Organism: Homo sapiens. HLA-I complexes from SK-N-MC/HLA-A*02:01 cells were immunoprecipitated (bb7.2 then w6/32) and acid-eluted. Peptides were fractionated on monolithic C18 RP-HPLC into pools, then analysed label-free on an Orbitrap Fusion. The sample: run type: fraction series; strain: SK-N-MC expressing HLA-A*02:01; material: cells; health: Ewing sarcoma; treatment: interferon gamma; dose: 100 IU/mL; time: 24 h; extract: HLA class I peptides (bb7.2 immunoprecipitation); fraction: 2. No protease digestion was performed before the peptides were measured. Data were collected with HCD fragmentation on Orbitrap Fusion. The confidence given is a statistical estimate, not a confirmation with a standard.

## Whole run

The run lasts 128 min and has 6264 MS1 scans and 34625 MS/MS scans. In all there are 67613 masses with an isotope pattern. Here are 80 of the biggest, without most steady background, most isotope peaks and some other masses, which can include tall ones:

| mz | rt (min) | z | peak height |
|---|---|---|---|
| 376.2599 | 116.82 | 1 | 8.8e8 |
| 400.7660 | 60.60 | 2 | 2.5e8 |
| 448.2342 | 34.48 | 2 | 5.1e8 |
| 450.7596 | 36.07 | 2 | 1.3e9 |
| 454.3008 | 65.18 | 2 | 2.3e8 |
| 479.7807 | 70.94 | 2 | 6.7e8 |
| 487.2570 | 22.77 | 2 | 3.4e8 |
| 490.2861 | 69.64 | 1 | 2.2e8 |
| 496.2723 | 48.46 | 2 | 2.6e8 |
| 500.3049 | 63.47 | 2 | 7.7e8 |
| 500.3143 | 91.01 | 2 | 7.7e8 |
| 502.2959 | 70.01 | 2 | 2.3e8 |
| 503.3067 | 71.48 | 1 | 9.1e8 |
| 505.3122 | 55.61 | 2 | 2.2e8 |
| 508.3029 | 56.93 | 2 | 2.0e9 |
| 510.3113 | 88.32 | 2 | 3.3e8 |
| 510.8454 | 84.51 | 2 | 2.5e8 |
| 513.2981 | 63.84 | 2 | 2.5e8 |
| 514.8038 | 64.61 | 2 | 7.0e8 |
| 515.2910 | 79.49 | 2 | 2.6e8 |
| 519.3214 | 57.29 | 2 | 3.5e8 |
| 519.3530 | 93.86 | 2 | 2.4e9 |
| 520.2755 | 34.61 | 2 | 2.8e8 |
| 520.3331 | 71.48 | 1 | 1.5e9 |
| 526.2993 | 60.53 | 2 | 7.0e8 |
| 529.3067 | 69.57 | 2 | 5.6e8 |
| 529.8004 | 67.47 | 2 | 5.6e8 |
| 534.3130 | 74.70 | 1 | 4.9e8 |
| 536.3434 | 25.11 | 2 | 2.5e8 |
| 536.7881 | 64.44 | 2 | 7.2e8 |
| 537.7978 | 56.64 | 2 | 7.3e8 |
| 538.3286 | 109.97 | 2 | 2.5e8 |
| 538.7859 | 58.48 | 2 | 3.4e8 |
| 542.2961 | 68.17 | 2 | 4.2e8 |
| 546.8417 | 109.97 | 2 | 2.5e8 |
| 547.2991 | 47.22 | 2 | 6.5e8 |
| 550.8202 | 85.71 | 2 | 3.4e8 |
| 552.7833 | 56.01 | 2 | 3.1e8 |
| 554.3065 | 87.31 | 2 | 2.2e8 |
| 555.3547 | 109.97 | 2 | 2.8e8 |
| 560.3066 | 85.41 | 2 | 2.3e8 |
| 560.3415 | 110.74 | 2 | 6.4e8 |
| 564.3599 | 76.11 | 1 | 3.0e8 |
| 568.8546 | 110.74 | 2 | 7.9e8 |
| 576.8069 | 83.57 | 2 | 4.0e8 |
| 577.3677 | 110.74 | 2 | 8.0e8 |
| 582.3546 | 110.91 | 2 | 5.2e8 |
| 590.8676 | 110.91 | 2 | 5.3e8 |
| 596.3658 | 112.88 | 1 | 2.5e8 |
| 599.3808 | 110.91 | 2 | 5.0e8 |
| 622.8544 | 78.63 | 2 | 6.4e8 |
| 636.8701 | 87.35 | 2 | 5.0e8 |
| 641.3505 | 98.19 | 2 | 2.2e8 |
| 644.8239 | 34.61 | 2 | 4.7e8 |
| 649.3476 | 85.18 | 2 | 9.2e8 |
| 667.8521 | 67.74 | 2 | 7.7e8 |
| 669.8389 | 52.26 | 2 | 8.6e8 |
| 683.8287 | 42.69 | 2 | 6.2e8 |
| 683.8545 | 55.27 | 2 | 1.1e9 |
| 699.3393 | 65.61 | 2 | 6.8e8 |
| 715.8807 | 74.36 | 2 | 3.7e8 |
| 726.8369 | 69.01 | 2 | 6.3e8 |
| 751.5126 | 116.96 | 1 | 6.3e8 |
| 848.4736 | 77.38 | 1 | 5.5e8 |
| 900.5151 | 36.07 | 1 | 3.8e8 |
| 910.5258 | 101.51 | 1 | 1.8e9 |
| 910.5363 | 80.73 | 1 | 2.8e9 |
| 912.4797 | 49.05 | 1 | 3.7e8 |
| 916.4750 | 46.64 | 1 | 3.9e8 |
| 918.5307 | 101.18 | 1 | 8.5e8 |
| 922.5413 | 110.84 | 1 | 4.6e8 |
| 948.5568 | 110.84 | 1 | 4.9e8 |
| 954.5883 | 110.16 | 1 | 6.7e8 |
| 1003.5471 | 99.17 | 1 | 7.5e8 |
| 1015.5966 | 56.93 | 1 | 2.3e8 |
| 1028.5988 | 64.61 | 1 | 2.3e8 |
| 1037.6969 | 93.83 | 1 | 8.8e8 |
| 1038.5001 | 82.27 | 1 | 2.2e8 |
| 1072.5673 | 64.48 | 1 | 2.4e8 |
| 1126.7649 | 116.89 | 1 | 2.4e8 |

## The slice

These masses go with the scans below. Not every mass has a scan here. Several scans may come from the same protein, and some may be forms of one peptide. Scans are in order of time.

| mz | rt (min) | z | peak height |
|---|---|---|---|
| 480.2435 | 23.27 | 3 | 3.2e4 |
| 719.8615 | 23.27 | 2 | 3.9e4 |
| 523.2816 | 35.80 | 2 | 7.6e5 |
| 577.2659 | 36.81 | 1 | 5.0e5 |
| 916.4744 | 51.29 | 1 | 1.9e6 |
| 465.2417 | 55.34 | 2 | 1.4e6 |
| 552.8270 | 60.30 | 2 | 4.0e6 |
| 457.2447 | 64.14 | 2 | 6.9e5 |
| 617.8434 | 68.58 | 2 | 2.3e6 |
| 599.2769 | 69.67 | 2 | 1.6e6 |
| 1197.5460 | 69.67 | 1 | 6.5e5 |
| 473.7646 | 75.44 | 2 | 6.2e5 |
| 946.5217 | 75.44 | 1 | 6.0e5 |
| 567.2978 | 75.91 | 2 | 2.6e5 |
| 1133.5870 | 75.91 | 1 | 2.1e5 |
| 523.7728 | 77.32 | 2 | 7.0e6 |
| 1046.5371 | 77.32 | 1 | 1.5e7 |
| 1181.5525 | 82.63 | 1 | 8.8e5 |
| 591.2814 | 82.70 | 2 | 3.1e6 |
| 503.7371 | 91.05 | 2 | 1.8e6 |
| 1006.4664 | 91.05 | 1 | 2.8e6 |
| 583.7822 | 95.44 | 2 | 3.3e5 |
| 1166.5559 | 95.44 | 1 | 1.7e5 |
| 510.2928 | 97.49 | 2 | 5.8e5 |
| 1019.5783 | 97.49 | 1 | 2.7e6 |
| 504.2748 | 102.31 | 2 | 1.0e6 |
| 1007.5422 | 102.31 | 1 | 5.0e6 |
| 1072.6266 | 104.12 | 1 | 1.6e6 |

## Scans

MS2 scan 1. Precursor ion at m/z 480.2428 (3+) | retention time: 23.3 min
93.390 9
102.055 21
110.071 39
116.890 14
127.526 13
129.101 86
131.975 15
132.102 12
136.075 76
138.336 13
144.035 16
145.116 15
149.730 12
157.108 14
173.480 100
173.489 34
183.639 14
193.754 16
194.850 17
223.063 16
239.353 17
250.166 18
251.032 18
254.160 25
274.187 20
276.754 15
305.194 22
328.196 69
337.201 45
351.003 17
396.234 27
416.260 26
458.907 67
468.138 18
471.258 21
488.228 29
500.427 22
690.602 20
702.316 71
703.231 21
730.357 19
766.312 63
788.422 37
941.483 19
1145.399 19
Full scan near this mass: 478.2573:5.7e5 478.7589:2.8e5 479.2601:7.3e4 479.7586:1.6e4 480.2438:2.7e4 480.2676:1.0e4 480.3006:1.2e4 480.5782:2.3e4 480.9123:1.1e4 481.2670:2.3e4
Ion assignments: y1 +L = 132.10, y3 +RQ = 416.26, y5²⁺ +EK = 337.20, y6 +D = 788.42, b2 +RP = 254.16, b4 +M(+15.99)S = 488.23, b6 +YD = 766.31, y5-H2O²⁺ = 328.20, b6-CH4SO = 702.32, precursor-CH4SO³⁺ = 458.91, immonium E = 102.06, immonium Y = 136.08
Match: RPM(+15.99)SYDEKRQL (99%)

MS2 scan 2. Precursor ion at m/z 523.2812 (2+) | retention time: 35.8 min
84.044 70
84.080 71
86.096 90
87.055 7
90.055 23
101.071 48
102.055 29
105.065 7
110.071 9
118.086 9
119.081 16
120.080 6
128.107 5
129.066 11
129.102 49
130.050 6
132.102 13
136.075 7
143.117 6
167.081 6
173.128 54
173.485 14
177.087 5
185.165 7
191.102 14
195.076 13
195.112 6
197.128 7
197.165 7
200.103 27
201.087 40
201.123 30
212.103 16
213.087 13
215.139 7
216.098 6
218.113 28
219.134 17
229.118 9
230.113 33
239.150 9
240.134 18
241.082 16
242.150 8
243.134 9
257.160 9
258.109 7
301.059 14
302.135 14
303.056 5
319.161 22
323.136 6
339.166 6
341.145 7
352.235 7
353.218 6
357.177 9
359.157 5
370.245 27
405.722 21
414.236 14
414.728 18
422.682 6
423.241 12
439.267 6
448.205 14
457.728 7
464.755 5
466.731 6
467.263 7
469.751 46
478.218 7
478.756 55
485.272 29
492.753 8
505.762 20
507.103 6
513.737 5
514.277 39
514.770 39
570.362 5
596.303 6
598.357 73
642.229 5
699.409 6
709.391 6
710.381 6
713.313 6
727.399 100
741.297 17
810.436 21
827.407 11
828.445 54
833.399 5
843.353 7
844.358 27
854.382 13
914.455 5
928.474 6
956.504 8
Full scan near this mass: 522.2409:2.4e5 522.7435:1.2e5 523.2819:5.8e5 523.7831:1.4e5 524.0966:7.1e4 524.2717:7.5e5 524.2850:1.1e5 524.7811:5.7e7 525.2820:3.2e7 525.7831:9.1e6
Ion assignments: y1 +A = 90.06, y2 +Q = 218.11, y3 +T = 319.16, y4 +E = 448.21, b2 +KQ = 257.16, b3 +L = 370.25, b4 +D = 485.27, b5 +I = 598.36, b6 +E = 727.40, b7 +T = 828.45, b7²⁺ = 414.73, b8 +Q = 956.50, b8²⁺ = 478.76, y2-H2O = 200.10, y2-NH3 = 201.09, y3-NH3 = 302.14, b2-H2O = 239.15, b2-NH3 = 240.13, b3-H2O = 352.24, b3-NH3 = 353.22, b4-H2O = 467.26, b6-H2O = 709.39, b7-H2O = 810.44, b7-H2O²⁺ = 405.72, b8-H2O²⁺ = 469.75, a5 = 570.36, precursor-H2O²⁺ = 514.28, precursor-NH3²⁺ = 514.77, internal-LD-CO = 201.12, internal-TQ-H2O = 212.10, internal-IE-CO = 215.14, internal-LD = 229.12, internal-TQ = 230.11, internal-QL = 242.15, internal-IE = 243.13, internal-ETQ-H2O = 341.15, internal-QLD = 357.18, internal-ETQ = 359.16, immonium E-H2O = 84.04, immonium K-NH3 = 84.08, immonium L/I = 86.10, immonium Q = 101.07, immonium E = 102.06
Match: KQLDIETQA (99%)

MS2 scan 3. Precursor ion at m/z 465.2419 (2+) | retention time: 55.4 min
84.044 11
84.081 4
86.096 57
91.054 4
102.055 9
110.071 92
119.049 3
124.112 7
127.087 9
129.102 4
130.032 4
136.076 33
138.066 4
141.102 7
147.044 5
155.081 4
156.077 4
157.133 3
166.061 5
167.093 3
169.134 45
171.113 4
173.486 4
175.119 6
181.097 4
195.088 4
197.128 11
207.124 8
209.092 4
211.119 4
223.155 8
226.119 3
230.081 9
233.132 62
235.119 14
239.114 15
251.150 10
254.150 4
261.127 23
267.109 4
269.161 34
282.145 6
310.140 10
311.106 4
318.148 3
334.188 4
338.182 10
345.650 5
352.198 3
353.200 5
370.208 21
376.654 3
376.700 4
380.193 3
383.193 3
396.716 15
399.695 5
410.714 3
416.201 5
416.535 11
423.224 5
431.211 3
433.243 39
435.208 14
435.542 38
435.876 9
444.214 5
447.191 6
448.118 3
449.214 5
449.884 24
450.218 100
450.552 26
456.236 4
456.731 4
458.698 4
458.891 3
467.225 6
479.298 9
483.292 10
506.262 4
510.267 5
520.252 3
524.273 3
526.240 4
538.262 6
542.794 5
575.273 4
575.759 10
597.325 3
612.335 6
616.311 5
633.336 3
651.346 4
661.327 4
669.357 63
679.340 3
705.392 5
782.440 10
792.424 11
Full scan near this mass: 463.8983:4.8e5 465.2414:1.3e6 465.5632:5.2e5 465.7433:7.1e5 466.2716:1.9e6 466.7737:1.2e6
Ion assignments: y2 +HL = 269.16, y3 +T = 370.21, y4 +I = 483.29, y5 +E = 612.34, y6 +G = 669.36, y7 +L = 782.44, b2 +M(+15.99)L = 261.13, b3 +G = 318.15, b4 +E = 447.19, b6 +IT = 661.33, b7²⁺ +H = 399.70, y2-H2O = 251.15, y3-H2O = 352.20, y6-H2O = 651.35, b2-CH4SO = 197.13, b3-CH4SO = 254.15, b4-CH4SO = 383.19, b6-CH4SO = 597.33, a2 = 233.13, precursor-CH4SO²⁺ = 433.24, precursor-H2O²⁺ = 456.24, precursor-NH3²⁺ = 456.73, immonium E-H2O = 84.04, immonium L/I = 86.10, immonium E = 102.06, immonium H = 110.07
Match: M(+15.99)LGEITHL (99%)

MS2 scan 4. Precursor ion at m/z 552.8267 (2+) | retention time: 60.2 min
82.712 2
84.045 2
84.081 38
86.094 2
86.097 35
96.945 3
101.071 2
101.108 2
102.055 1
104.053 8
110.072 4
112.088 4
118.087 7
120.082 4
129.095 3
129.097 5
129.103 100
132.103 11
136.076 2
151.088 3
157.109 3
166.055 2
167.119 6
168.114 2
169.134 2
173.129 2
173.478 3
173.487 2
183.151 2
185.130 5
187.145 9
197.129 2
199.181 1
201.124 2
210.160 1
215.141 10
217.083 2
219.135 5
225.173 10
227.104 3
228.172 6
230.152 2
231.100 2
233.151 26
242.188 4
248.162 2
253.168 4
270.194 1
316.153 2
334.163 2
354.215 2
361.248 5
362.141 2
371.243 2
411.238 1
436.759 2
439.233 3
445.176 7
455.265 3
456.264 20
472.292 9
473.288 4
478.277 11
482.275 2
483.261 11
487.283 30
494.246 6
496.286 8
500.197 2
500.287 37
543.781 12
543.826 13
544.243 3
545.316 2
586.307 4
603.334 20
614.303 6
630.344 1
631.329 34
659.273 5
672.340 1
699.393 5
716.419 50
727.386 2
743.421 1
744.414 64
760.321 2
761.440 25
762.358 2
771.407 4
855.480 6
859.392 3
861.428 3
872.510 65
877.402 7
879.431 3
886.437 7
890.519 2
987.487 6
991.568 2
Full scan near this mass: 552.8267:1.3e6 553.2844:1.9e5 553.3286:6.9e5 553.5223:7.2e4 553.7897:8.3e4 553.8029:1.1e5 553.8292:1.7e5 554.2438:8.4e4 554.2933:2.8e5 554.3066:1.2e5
Ion assignments: y1 +I = 132.10, y2 +T = 233.15, y3 +K = 361.25, b2 +RL = 270.19, b3 +T = 371.24, b4 +E = 500.29, b5 +M = 631.33, b6 +L = 744.41, b7 +K = 872.51, b7²⁺ = 436.76, b8²⁺ +T = 487.28, y2-H2O = 215.14, b2-NH3 = 253.17, b3-NH3 = 354.22, b4-H2O = 482.28, b4-NH3 = 483.26, b5-NH3 = 614.30, b6-NH3 = 727.39, b7-NH3 = 855.48, b8-H2O²⁺ = 478.28, a4 = 472.29, a5 = 603.33, a6 = 716.42, precursor-H2O²⁺ = 543.83, internal-KT = 230.15, internal-TE = 231.10, internal-LK = 242.19, internal-TEM = 362.14, immonium E-H2O = 84.05, immonium K-NH3 = 84.08, immonium L/I = 86.10, immonium K = 101.11, immonium E = 102.06, immonium M = 104.05, immonium R-NH3 = 112.09
Match: RLTEMLKTI (99%)

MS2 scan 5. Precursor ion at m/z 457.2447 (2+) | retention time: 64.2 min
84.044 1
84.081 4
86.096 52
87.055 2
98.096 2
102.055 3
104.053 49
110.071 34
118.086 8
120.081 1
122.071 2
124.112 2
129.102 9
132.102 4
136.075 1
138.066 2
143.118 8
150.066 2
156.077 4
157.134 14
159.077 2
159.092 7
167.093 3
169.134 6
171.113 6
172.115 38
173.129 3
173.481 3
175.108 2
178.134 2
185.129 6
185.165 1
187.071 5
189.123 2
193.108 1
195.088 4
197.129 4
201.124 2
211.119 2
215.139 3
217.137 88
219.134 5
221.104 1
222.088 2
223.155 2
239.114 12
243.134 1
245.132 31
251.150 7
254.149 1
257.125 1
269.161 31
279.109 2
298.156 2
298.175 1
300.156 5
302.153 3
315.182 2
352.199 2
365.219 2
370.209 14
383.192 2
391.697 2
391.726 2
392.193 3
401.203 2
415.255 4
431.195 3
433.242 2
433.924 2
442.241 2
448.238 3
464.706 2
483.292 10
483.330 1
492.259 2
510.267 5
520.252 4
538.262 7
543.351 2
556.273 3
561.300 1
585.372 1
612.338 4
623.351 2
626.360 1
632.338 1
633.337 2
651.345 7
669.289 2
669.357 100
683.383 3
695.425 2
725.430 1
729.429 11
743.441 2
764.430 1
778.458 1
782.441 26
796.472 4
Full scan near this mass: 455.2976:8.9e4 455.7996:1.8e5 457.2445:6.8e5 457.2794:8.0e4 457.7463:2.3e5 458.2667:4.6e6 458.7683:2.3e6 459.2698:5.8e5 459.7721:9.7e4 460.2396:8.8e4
Compared with scan 3, this peptide measures about 15.99 Da lighter. Shared peaks include scan 3's y2, y3, y4, y5, y6 and y7. Shifted by that mass, divided by the ion's charge: that scan's b2 to 245.13, b3 to 302.15, b4 to 431.20, b7²⁺ to 391.70.
Ion assignments: y1 +L = 132.10, y2 +H = 269.16, y3 +T = 370.21, y4 +I = 483.29, y5 +E = 612.34, y6 +G = 669.36, y7 +L = 782.44, y7²⁺ = 391.73, b2 +ML = 245.13, b3 +G = 302.15, b4 +E = 431.20, b7²⁺ +ITH = 391.70, y2-H2O = 251.15, y3-H2O = 352.20, y6-H2O = 651.35, y7-H2O = 764.43, a2 = 217.14, precursor-H2O²⁺ = 448.24, internal-LG-CO = 143.12, internal-GE-CO = 159.08, internal-LG = 171.11, internal-GE = 187.07, internal-IT-H2O = 197.13, internal-TH-CO = 211.12, internal-IT = 215.14, internal-TH-H2O = 221.10, internal-TH = 239.11, internal-EI = 243.13, internal-LGE = 300.16, internal-GEIT = 401.20, immonium E-H2O = 84.04, immonium L/I = 86.10, immonium E = 102.06, immonium M = 104.05, immonium H = 110.07
Match: MLGEITHL (99%)

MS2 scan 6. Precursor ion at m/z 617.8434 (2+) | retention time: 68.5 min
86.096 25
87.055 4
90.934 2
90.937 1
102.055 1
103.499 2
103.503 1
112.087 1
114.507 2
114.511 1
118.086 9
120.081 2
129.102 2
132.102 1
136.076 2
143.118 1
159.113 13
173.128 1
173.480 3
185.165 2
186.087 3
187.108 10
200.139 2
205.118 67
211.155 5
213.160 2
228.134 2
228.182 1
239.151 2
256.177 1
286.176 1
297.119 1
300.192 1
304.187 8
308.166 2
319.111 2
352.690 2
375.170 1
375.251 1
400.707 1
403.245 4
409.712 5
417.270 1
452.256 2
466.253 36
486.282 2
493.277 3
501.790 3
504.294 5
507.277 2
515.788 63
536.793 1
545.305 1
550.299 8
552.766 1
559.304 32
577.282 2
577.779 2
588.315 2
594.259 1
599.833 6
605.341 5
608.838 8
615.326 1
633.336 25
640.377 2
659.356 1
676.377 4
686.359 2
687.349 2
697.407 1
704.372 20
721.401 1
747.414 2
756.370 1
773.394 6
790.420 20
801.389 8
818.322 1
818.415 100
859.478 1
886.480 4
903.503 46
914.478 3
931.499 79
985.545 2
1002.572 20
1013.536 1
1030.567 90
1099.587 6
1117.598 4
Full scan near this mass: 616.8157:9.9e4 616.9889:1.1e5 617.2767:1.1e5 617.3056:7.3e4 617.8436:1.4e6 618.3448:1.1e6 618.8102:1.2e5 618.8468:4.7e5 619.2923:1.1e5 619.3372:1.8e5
Ion assignments: y1 +V = 118.09, y2 +S = 205.12, y3 +V = 304.19, y4 +L = 417.27, b2 +RV = 256.18, b3 +F = 403.25, b4 +T = 504.29, b5 +E = 633.34, b6 +A = 704.37, b6²⁺ = 352.69, b7 +N = 818.42, b7²⁺ = 409.71, b8 +L = 931.50, b8²⁺ = 466.25, b9 +V = 1030.57, b9²⁺ = 515.79, b10 +S = 1117.60, b10²⁺ = 559.30, y2-H2O = 187.11, y3-H2O = 286.18, b2-NH3 = 239.15, b4-H2O = 486.28, b5-H2O = 615.33, b5-H2O²⁺ = 308.17, b6-H2O = 686.36, b6-NH3 = 687.35, b7-NH3 = 801.39, b7-H2O²⁺ = 400.71, b8-NH3 = 914.48, b9-NH3 = 1013.54, b9-NH3²⁺ = 507.28, b10-H2O = 1099.59, b10-H2O²⁺ = 550.30, a2 = 228.18, a3 = 375.25, a5 = 605.34, a6 = 676.38, a7 = 790.42, a8 = 903.50, a9 = 1002.57, precursor-H2O²⁺ = 608.84, internal-LV-CO = 185.17, internal-AN = 186.09, internal-NL-CO = 200.14, internal-LV = 213.16, internal-NL = 228.13, internal-LVS = 300.19, immonium L/I = 86.10, immonium N = 87.06, immonium E = 102.06, immonium R-NH3 = 112.09, immonium F = 120.08
Match: RVFTEANLVSV (99%)

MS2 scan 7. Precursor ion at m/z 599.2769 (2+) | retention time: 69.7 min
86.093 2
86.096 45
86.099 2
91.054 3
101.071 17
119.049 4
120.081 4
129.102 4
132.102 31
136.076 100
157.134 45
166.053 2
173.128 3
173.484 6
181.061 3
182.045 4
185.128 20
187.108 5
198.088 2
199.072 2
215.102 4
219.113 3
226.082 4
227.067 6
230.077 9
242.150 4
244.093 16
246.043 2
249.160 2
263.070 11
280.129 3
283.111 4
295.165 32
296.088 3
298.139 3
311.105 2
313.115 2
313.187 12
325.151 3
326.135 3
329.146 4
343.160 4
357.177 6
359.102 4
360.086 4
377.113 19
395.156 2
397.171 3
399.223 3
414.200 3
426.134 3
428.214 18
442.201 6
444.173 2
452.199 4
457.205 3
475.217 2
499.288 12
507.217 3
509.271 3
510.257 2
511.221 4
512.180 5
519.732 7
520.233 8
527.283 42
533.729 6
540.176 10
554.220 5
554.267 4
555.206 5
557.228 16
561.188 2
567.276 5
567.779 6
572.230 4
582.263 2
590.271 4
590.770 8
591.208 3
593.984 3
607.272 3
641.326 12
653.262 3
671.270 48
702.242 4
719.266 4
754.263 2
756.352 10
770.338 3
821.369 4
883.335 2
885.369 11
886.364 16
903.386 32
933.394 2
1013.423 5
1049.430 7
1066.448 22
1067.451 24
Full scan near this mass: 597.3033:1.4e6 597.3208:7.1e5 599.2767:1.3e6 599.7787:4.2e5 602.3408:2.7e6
Ion assignments: y1 +L = 132.10, y2 +Y = 295.17, y3 +M(+15.99) = 442.20, y4 +D = 557.23, y5 +N = 671.27, y6 +V = 770.34, y7 +D = 885.37, y8 +Q = 1013.42, b2 +AL = 185.13, b3 +Q = 313.19, b4 +D = 428.21, b5 +V = 527.28, b6 +N = 641.33, b7 +D = 756.35, b8 +M(+15.99) = 903.39, b9 +Y = 1066.45, y5-CH4SO = 607.27, y5-H2O = 653.26, y7-CH4SO = 821.37, b5-H2O = 509.27, b5-NH3 = 510.26, b8-NH3 = 886.36, b9-NH3 = 1049.43, a2 = 157.13, a5 = 499.29, precursor-CH4SO²⁺ = 567.28, precursor-H2O²⁺ = 590.27, internal-DV-CO = 187.11, internal-DV = 215.10, internal-ND = 230.08, internal-LQ = 242.15, internal-QD = 244.09, internal-DM(+15.99) = 263.07, internal-M(+15.99)Y-CO = 283.11, internal-M(+15.99)Y = 311.11, internal-DVN = 329.15, internal-QDV = 343.16, internal-LQD = 357.18, internal-NDM(+15.99) = 377.11, internal-DM(+15.99)Y = 426.13, internal-DVND = 444.17, internal-QDVN = 457.21, internal-NDM(+15.99)Y = 540.18, immonium L/I = 86.10, immonium Q = 101.07, immonium Y = 136.08, precursor-CH4SO²⁺+i = 567.78, b9+i = 1067.45
Match: ALQDVNDM(+15.99)YL (99%)

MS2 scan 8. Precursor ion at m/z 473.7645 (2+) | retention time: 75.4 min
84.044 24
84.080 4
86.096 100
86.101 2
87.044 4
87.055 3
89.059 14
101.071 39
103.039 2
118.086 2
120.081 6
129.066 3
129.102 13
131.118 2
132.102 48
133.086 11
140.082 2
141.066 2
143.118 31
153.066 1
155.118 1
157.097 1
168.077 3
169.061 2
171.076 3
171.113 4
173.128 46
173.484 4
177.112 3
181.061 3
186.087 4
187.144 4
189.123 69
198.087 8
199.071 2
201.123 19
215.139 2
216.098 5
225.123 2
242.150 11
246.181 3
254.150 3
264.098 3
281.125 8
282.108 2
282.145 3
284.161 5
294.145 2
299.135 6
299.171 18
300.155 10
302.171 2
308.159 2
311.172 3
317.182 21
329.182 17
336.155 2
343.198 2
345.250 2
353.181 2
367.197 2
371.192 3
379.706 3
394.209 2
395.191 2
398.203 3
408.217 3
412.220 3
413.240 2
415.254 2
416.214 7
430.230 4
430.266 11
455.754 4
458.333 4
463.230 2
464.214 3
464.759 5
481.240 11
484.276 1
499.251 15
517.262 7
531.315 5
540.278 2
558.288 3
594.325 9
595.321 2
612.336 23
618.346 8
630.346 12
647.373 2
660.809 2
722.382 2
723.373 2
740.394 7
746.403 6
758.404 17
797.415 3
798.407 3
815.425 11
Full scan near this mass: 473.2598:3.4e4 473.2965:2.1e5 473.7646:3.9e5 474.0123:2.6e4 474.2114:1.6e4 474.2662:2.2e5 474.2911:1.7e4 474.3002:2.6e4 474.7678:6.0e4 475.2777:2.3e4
Ion assignments: y1 +L = 132.10, y2 +G = 189.12, y3 +Q = 317.18, y4 +I = 430.27, y5 +T = 531.32, y6 +S = 618.35, y7 +Q = 746.40, b2 +SL = 201.12, b3 +Q = 329.18, b4 +S = 416.21, b5 +T = 517.26, b6 +I = 630.35, b7 +Q = 758.40, b8 +G = 815.43, y2-H2O = 171.11, y3-H2O = 299.17, y3-NH3 = 300.16, y4-NH3 = 413.24, b3-H2O = 311.17, b4-H2O = 398.20, b5-H2O = 499.25, b6-H2O = 612.34, b7-H2O = 740.39, b8-H2O = 797.42, b8-NH3 = 798.41, a2 = 173.13, precursor-H2O²⁺ = 464.76, internal-QG = 186.09, internal-TI-CO = 187.14, internal-QS-H2O = 198.09, internal-TI = 215.14, internal-QS = 216.10, internal-LQ = 242.15, internal-STI-H2O = 284.16, internal-STI = 302.17, internal-TIQ = 343.20, internal-LQST = 430.23, immonium Q-NH3 = 84.04, immonium L/I = 86.10, immonium Q = 101.07
Match: SLQSTIQGL (99%)

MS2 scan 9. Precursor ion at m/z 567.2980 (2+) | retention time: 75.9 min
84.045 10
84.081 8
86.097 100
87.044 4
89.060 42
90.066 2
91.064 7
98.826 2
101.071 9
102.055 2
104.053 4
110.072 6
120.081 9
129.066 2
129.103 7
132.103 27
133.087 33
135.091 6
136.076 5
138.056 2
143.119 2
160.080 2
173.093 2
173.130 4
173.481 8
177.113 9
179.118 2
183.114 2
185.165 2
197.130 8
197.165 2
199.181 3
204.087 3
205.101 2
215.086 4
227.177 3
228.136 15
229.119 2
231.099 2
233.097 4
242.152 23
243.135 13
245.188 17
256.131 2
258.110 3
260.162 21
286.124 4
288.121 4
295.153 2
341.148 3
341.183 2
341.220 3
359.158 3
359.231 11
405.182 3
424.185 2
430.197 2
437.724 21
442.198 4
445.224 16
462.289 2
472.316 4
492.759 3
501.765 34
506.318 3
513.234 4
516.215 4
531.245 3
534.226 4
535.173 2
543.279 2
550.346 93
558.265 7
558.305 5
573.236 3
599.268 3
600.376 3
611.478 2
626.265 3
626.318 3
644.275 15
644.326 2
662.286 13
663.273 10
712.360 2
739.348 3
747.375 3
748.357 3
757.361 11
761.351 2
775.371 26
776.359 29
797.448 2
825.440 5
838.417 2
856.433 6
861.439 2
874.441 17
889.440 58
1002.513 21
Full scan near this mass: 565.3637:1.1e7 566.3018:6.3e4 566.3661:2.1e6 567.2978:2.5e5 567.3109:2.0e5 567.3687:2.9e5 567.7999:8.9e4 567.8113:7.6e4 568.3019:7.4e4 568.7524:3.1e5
Ion assignments: y1 +I = 132.10, y2 +Q = 260.16, y3 +V = 359.23, y4 +I = 472.32, y6 +GA = 600.38, b2 +MT = 233.10, b4 +AT = 405.18, b5 +E = 534.23, b7 +GA = 662.29, b8 +I = 775.37, b9 +V = 874.44, y2-H2O = 242.15, y2-NH3 = 243.14, y3-H2O = 341.22, b2-H2O = 215.09, b3-H2O = 286.12, b5-H2O = 516.22, b6-H2O = 573.24, b7-H2O = 644.28, b8-H2O = 757.36, b9-H2O = 856.43, a2 = 205.10, a8 = 747.38, internal-EGA = 258.11, internal-TEG = 288.12, internal-ATEG = 359.16, immonium E-H2O = 84.05, immonium L/I = 86.10, immonium Q = 101.07, immonium E = 102.06, immonium M = 104.05
Match: MTATEGAIVQI (99%)

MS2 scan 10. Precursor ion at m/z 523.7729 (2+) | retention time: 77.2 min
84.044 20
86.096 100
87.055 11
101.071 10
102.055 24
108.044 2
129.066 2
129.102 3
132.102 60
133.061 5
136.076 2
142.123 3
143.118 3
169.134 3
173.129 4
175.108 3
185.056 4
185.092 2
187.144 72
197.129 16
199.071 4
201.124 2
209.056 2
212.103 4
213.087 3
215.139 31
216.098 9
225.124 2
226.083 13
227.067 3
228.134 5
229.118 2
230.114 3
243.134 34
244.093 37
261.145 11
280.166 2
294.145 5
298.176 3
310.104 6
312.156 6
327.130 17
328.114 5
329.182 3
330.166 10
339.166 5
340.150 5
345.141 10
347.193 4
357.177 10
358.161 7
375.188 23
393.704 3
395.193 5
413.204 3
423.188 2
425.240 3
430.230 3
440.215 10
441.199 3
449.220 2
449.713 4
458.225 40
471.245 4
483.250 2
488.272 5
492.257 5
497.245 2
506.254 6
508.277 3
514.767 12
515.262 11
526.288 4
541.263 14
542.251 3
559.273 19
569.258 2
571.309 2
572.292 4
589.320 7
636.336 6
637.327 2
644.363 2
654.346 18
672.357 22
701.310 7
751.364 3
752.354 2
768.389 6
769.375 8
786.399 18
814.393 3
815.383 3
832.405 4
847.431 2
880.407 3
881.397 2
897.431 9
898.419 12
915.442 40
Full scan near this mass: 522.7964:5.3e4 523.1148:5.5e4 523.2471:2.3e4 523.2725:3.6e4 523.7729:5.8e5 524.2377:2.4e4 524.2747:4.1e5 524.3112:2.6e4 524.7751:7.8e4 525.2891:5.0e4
Ion assignments: y1 +L = 132.10, y2 +E = 261.15, y3 +N = 375.19, y4 +L = 488.27, y5 +T = 589.32, y7 +DQ = 832.41, b2 +TL = 215.14, b3 +D = 330.17, b4 +Q = 458.23, b5 +T = 559.27, b6 +L = 672.36, b7 +N = 786.40, b8 +E = 915.44, y2-H2O = 243.13, y3-H2O = 357.18, y3-NH3 = 358.16, y4-NH3 = 471.25, y5-H2O = 571.31, y5-NH3 = 572.29, y7-H2O = 814.39, y7-NH3 = 815.38, b2-H2O = 197.13, b3-H2O = 312.16, b4-H2O = 440.22, b4-NH3 = 441.20, b5-H2O = 541.26, b5-NH3 = 542.25, b6-H2O = 654.35, b7-H2O = 768.39, b7-NH3 = 769.38, b8-H2O = 897.43, b8-NH3 = 898.42, a2 = 187.14, a4 = 430.23, a6 = 644.36, precursor-H2O²⁺ = 514.77, precursor-NH3²⁺ = 515.26, internal-LD-CO = 201.12, internal-QT-H2O = 212.10, internal-DQ-CO = 216.10, internal-LN = 228.13, internal-LD = 229.12, internal-QT = 230.11, internal-DQ = 244.09, internal-DQT-H2O = 327.13, internal-TLN = 329.18, internal-DQT = 345.14, immonium E-H2O = 84.04, immonium L/I = 86.10, immonium N = 87.06, immonium Q = 101.07, immonium E = 102.06
Match: TLDQTLNEL (99%)

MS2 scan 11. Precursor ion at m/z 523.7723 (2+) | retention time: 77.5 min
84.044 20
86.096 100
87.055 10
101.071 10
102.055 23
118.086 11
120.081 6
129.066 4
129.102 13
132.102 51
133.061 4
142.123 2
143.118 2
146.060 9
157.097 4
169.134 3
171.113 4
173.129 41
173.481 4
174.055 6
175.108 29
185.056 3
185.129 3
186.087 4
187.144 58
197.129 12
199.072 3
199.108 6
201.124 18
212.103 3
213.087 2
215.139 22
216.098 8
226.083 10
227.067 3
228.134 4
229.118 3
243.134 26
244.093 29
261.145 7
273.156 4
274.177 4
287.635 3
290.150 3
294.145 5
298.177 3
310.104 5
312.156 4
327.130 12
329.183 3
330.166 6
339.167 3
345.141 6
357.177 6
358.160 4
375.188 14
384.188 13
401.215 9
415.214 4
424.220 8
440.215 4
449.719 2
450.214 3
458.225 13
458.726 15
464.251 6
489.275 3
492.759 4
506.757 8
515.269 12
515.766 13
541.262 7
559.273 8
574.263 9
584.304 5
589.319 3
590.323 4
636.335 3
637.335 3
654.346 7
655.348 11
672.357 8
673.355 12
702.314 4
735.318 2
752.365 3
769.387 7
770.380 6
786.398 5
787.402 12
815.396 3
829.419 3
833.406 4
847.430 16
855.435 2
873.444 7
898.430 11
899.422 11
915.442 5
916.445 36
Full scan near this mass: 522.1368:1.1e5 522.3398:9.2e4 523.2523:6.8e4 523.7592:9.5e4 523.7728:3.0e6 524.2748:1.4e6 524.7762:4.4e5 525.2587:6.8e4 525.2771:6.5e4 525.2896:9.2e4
The same precursor as scan 10 and at about the same time. The peaks in common include scan 10's b5, b6, b7, b8, y1, y2, y3 and y5.
Ion assignments: y1 +L = 132.10, y2 +E = 261.15, y3 +N = 375.19, y5 +TL = 589.32, b2 +TL = 215.14, b3 +D = 330.17, b4 +Q = 458.23, b5 +T = 559.27, b6 +L = 672.36, b7 +N = 786.40, b8 +E = 915.44, y2-H2O = 243.13, y3-H2O = 357.18, y3-NH3 = 358.16, b2-H2O = 197.13, b3-H2O = 312.16, b4-H2O = 440.22, b5-H2O = 541.26, b6-H2O = 654.35, a2 = 187.14, internal-DQT-H2O = 327.13, internal-TLN = 329.18, internal-DQT = 345.14, immonium E-H2O = 84.04, immonium L/I = 86.10, immonium N = 87.06, immonium Q = 101.07, immonium E = 102.06
Match: TLDQTLNEL (99%)

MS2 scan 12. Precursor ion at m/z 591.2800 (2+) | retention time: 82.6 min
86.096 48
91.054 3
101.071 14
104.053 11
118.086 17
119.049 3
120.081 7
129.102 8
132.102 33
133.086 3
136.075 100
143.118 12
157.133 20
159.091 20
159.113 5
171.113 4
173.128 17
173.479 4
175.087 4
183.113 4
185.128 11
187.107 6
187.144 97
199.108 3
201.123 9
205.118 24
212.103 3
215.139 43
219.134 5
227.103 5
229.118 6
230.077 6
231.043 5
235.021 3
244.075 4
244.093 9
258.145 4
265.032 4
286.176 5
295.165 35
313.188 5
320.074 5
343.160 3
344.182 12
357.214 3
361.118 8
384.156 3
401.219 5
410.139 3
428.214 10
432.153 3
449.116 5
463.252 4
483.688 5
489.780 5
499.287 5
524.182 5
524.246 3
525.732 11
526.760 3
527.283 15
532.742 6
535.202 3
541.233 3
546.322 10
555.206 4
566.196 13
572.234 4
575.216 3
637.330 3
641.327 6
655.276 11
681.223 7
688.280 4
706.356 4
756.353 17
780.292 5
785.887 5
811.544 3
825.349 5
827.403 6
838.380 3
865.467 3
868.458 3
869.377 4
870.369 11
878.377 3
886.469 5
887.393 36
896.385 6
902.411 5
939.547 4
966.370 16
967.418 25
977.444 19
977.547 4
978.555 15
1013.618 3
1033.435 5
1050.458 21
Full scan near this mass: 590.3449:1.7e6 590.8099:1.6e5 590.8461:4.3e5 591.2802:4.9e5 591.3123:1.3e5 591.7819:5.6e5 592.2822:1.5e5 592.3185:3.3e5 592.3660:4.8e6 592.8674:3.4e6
Relative to scan 7, this peptide measures about 15.99 Da lighter. Shared peaks include that scan's b2, b3, b4, b5, b6, b7, y1 and y2. Shifted by that mass: scan 7's b8 to 887.39, b9 to 1050.46, y4 to 541.23, y5 to 655.28, y7 to 869.38.
Ion assignments: y1 +L = 132.10, y2 +Y = 295.17, y4 +DM = 541.23, y5 +N = 655.28, y7 +DV = 869.38, b2 +AL = 185.13, b3 +Q = 313.19, b4 +D = 428.21, b5 +V = 527.28, b6 +N = 641.33, b7 +D = 756.35, b8 +M = 887.39, b9 +Y = 1050.46, b8-NH3 = 870.37, b9-NH3 = 1033.44, a2 = 157.13, a5 = 499.29, internal-QDV = 343.16, internal-NDM = 361.12, internal-DMY = 410.14, internal-NDMY = 524.18, immonium L/I = 86.10, immonium Q = 101.07, immonium M = 104.05, immonium Y = 136.08
Match: ALQDVNDMYL (99%)

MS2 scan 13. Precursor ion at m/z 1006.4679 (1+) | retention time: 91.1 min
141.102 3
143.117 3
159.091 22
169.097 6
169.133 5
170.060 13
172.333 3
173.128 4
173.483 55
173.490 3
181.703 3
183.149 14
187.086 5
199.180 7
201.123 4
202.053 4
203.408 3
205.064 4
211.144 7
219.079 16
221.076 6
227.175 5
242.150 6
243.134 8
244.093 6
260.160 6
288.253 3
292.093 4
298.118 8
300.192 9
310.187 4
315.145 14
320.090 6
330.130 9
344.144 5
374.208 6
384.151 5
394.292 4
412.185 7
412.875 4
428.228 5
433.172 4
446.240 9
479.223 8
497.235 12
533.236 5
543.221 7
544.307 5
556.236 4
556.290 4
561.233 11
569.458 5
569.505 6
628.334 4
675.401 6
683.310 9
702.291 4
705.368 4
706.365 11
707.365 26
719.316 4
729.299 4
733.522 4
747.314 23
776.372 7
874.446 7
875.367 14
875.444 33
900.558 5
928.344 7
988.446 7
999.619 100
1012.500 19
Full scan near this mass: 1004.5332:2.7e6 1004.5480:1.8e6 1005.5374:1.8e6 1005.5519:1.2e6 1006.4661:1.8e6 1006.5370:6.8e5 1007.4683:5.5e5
Ion assignments: y3 +AGL = 260.16, y4 +W = 446.24, b2 +EL = 243.13, b5 +SQC = 561.23, b6 +W = 747.31, b8 +AG = 875.37, y3-H2O = 242.15, y4-H2O = 428.23, b5-H2O = 543.22, b6-H2O = 729.30, a5 = 533.24, a6 = 719.32, precursor-H2O = 988.45, immonium W = 159.09
Match: ELSQCWAGL (85%)

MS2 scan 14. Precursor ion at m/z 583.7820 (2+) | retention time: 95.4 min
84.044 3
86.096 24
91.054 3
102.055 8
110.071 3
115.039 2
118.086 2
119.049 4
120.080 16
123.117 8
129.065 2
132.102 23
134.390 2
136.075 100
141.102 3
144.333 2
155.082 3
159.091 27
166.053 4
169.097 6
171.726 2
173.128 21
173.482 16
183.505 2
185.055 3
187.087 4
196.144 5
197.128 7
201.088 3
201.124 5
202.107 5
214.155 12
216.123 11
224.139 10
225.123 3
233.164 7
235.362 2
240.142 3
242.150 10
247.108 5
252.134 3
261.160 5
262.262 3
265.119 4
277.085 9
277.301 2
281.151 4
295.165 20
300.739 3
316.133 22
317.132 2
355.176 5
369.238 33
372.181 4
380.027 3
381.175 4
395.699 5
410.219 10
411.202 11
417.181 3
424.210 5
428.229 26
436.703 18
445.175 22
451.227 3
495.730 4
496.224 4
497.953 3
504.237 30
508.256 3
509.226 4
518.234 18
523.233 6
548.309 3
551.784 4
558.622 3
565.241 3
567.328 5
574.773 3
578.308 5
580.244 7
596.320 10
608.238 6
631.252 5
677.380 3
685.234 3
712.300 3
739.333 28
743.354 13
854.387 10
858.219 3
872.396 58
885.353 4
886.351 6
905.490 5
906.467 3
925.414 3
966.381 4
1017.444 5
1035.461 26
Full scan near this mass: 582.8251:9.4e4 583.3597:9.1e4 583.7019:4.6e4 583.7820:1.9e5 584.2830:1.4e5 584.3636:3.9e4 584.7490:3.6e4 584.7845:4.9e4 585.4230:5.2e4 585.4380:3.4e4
Ion assignments: y1 +L = 132.10, y2 +Y = 295.17, y3 +E = 424.21, y6 +PAM(+15.99) = 739.33, y7 +W = 925.41, b2 +QL = 242.15, b3 +W = 428.23, b5 +PA = 596.32, b6 +M(+15.99) = 743.35, b7 +E = 872.40, b8 +Y = 1035.46, b2-H2O = 224.14, b2-NH3 = 225.12, b3-H2O = 410.22, b3-NH3 = 411.20, b4-NH3 = 508.26, b5-H2O = 578.31, b7-H2O = 854.39, b8-H2O = 1017.44, a2 = 214.16, precursor-CH4SO²⁺ = 551.78, precursor-H2O²⁺ = 574.77, internal-PA-CO = 141.10, internal-PA = 169.10, internal-M(+15.99)E = 277.09, internal-PAM(+15.99) = 316.13, internal-WPA = 355.18, internal-PAM(+15.99)E = 445.18, internal-PAM(+15.99)EY = 608.24, immonium E-H2O = 84.04, immonium L/I = 86.10, immonium E = 102.06, immonium Y = 136.08, immonium W = 159.09
Match: QLWPAM(+15.99)EYL (99%)

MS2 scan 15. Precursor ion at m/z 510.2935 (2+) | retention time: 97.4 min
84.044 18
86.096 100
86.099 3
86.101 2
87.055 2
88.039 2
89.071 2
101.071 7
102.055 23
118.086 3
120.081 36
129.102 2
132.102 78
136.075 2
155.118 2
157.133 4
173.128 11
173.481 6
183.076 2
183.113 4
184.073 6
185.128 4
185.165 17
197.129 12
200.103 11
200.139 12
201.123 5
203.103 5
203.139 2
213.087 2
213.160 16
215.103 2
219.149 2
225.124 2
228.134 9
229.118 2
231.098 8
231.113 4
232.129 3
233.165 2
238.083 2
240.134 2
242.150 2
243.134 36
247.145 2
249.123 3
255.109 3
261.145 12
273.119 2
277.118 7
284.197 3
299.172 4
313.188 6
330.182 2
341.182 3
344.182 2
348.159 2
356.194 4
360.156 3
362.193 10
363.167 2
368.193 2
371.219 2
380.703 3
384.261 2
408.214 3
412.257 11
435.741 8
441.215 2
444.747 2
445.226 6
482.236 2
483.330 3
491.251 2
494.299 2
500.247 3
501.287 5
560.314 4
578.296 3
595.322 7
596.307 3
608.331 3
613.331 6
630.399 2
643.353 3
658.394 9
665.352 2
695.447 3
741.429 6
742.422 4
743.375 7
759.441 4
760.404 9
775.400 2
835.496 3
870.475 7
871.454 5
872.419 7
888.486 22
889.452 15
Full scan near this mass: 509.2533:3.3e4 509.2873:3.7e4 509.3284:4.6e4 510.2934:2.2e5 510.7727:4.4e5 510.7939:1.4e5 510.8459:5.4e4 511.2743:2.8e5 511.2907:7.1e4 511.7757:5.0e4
Ion assignments: y1 +L = 132.10, y2 +E = 261.15, y3 +T = 362.19, y5 +VF = 608.33, b2 +VL = 213.16, b3 +A = 284.20, b4 +Q = 412.26, b6 +VF = 658.39, b7 +T = 759.44, b8 +E = 888.49, y2-H2O = 243.13, y3-H2O = 344.18, y4-H2O = 491.25, b5-NH3 = 494.30, b7-H2O = 741.43, b8-H2O = 870.48, b8-NH3 = 871.45, a2 = 185.17, a4 = 384.26, a6 = 630.40, precursor-H2O²⁺ = 501.29, internal-LA-CO = 157.13, internal-LA = 185.13, internal-AQ = 200.10, internal-TE-CO = 203.10, internal-TE-H2O = 213.09, internal-VF-CO = 219.15, internal-TE = 231.10, internal-FT-H2O = 231.11, internal-VF = 247.15, internal-FT = 249.12, internal-AQV = 299.17, internal-LAQ = 313.19, immonium E-H2O = 84.04, immonium L/I = 86.10, immonium Q = 101.07, immonium E = 102.06, immonium F = 120.08
Match: VLAQVFTEL (99%)
Likely interfering peptide: NIQGSLFEL (2+, m/z 510.77): b2 = 228.13, b3 = 356.19, y3 = 408.21, b5 = 500.25, b6 = 613.33, y6 = 665.35, b7 = 760.40

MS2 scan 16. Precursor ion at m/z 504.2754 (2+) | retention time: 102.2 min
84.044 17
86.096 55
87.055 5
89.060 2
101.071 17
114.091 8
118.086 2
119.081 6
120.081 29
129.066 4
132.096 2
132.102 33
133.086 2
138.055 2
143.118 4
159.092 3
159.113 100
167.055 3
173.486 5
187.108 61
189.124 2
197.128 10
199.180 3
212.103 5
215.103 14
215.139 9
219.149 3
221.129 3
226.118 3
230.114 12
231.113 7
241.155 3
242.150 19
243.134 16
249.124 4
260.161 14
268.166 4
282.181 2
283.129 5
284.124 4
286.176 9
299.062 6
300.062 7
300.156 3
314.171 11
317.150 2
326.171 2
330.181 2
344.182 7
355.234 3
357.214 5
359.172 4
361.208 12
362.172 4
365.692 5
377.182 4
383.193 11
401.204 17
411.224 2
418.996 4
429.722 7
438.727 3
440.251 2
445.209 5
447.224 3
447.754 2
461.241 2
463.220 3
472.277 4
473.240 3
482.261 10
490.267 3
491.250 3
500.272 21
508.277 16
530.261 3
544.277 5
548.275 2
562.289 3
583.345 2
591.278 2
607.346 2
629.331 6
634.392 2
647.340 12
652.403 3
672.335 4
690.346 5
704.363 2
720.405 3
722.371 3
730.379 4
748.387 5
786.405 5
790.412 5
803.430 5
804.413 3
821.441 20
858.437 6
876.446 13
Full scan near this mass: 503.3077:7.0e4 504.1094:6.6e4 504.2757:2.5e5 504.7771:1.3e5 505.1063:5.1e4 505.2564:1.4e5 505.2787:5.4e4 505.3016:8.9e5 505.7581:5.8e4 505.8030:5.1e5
Ion assignments: y1 +L = 132.10, y2 +Q = 260.16, y3 +T = 361.21, y4 +F = 508.28, y5 +V = 607.35, y6 +D = 722.37, y7 +V = 821.44, b2 +SV = 187.11, b3 +V = 286.18, b4 +D = 401.20, b5 +V = 500.27, b6 +F = 647.34, b7 +T = 748.39, b8 +Q = 876.45, y1-H2O = 114.09, y2-H2O = 242.15, y2-NH3 = 243.13, y3-NH3 = 344.18, y4-H2O = 490.27, y4-NH3 = 491.25, y6-H2O = 704.36, y7-H2O = 803.43, y7-NH3 = 804.41, b3-H2O = 268.17, b4-H2O = 383.19, b5-H2O = 482.26, b6-H2O = 629.33, b7-H2O = 730.38, b8-H2O = 858.44, a2 = 159.11, a5 = 472.28, internal-TQ-H2O = 212.10, internal-VD = 215.10, internal-FT-CO = 221.13, internal-TQ = 230.11, internal-FT-H2O = 231.11, internal-FT = 249.12, internal-VVD = 314.17, internal-FTQ-H2O = 359.17, internal-DVF = 362.17, internal-FTQ = 377.18, internal-VDVF = 461.24, internal-DVFT = 463.22, immonium Q-NH3 = 84.04, immonium L/I = 86.10, immonium Q = 101.07, immonium F = 120.08
Match: SVVDVFTQL (99%)

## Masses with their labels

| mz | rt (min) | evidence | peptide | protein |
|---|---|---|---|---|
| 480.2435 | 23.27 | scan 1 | RPM(+15.99)SYDEKRQL | BRD2 |
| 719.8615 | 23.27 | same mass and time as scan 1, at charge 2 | RPM(+15.99)SYDEKRQL | BRD2 |
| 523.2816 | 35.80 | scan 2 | KQLDIETQA | CCDC88C |
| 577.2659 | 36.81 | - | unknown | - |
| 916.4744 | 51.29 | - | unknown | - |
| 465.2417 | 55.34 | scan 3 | M(+15.99)LGEITHL | MTSS2 (or a close relative) |
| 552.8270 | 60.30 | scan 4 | RLTEMLKTI | MDN1 |
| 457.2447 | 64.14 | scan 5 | MLGEITHL | MTSS2 (or a close relative) |
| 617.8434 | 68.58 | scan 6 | RVFTEANLVSV | MDN1 |
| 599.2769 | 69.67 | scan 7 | ALQDVNDM(+15.99)YL | MTSS2 |
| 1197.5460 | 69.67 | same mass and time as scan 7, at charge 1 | ALQDVNDM(+15.99)YL | MTSS2 |
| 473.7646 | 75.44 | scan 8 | SLQSTIQGL | CCDC88C |
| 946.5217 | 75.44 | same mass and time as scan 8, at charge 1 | SLQSTIQGL | CCDC88C |
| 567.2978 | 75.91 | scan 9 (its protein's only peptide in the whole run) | MTATEGAIVQI | TRAV1-2 (rests on one peptide) |
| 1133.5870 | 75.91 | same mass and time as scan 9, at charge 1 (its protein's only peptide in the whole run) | MTATEGAIVQI | TRAV1-2 (rests on one peptide) |
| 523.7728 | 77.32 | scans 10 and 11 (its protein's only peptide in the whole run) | TLDQTLNEL | TPM4 (rests on one peptide) |
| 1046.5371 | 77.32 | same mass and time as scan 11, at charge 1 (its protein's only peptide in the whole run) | TLDQTLNEL | TPM4 (rests on one peptide) |
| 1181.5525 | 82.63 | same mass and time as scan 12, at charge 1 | ALQDVNDMYL | MTSS2 |
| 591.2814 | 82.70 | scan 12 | ALQDVNDMYL | MTSS2 |
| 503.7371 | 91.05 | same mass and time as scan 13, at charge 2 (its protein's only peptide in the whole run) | ELSQCWAGL | SPTBN5 (rests on one peptide) |
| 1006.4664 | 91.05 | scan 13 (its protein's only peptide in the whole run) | ELSQCWAGL | SPTBN5 (rests on one peptide) |
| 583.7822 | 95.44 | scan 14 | QLWPAM(+15.99)EYL | MDN1 |
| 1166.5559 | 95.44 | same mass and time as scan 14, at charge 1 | QLWPAM(+15.99)EYL | MDN1 |
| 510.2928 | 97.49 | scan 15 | VLAQVFTEL | MDN1 |
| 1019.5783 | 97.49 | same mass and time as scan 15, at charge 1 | VLAQVFTEL | MDN1 |
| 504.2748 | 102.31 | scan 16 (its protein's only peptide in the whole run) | SVVDVFTQL | UNC13B (rests on one peptide) |
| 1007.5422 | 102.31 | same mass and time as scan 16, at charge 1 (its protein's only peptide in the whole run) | SVVDVFTQL | UNC13B (rests on one peptide) |
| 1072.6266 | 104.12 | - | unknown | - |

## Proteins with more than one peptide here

- Scans 2 and 8: 2 peptides of Protein Daple (CCDC88C, Q9P219). These scans cover residues 145-153 and 474-482 of its 2028 residues.
- Scans 3, 5, 7 and 12: 2 peptides of Protein MTSS 2 (MTSS2, Q765P7). These scans cover residues 167-176 and 214-221 of its 747 residues. 1 of the peptides could also come from a close relative.
- Scans 4, 6, 14 and 15: 4 peptides of Midasin (MDN1, Q9NU22). These scans cover residues 2643-2653, 2929-2937, 4386-4394 and 4641-4649 of its 5596 residues.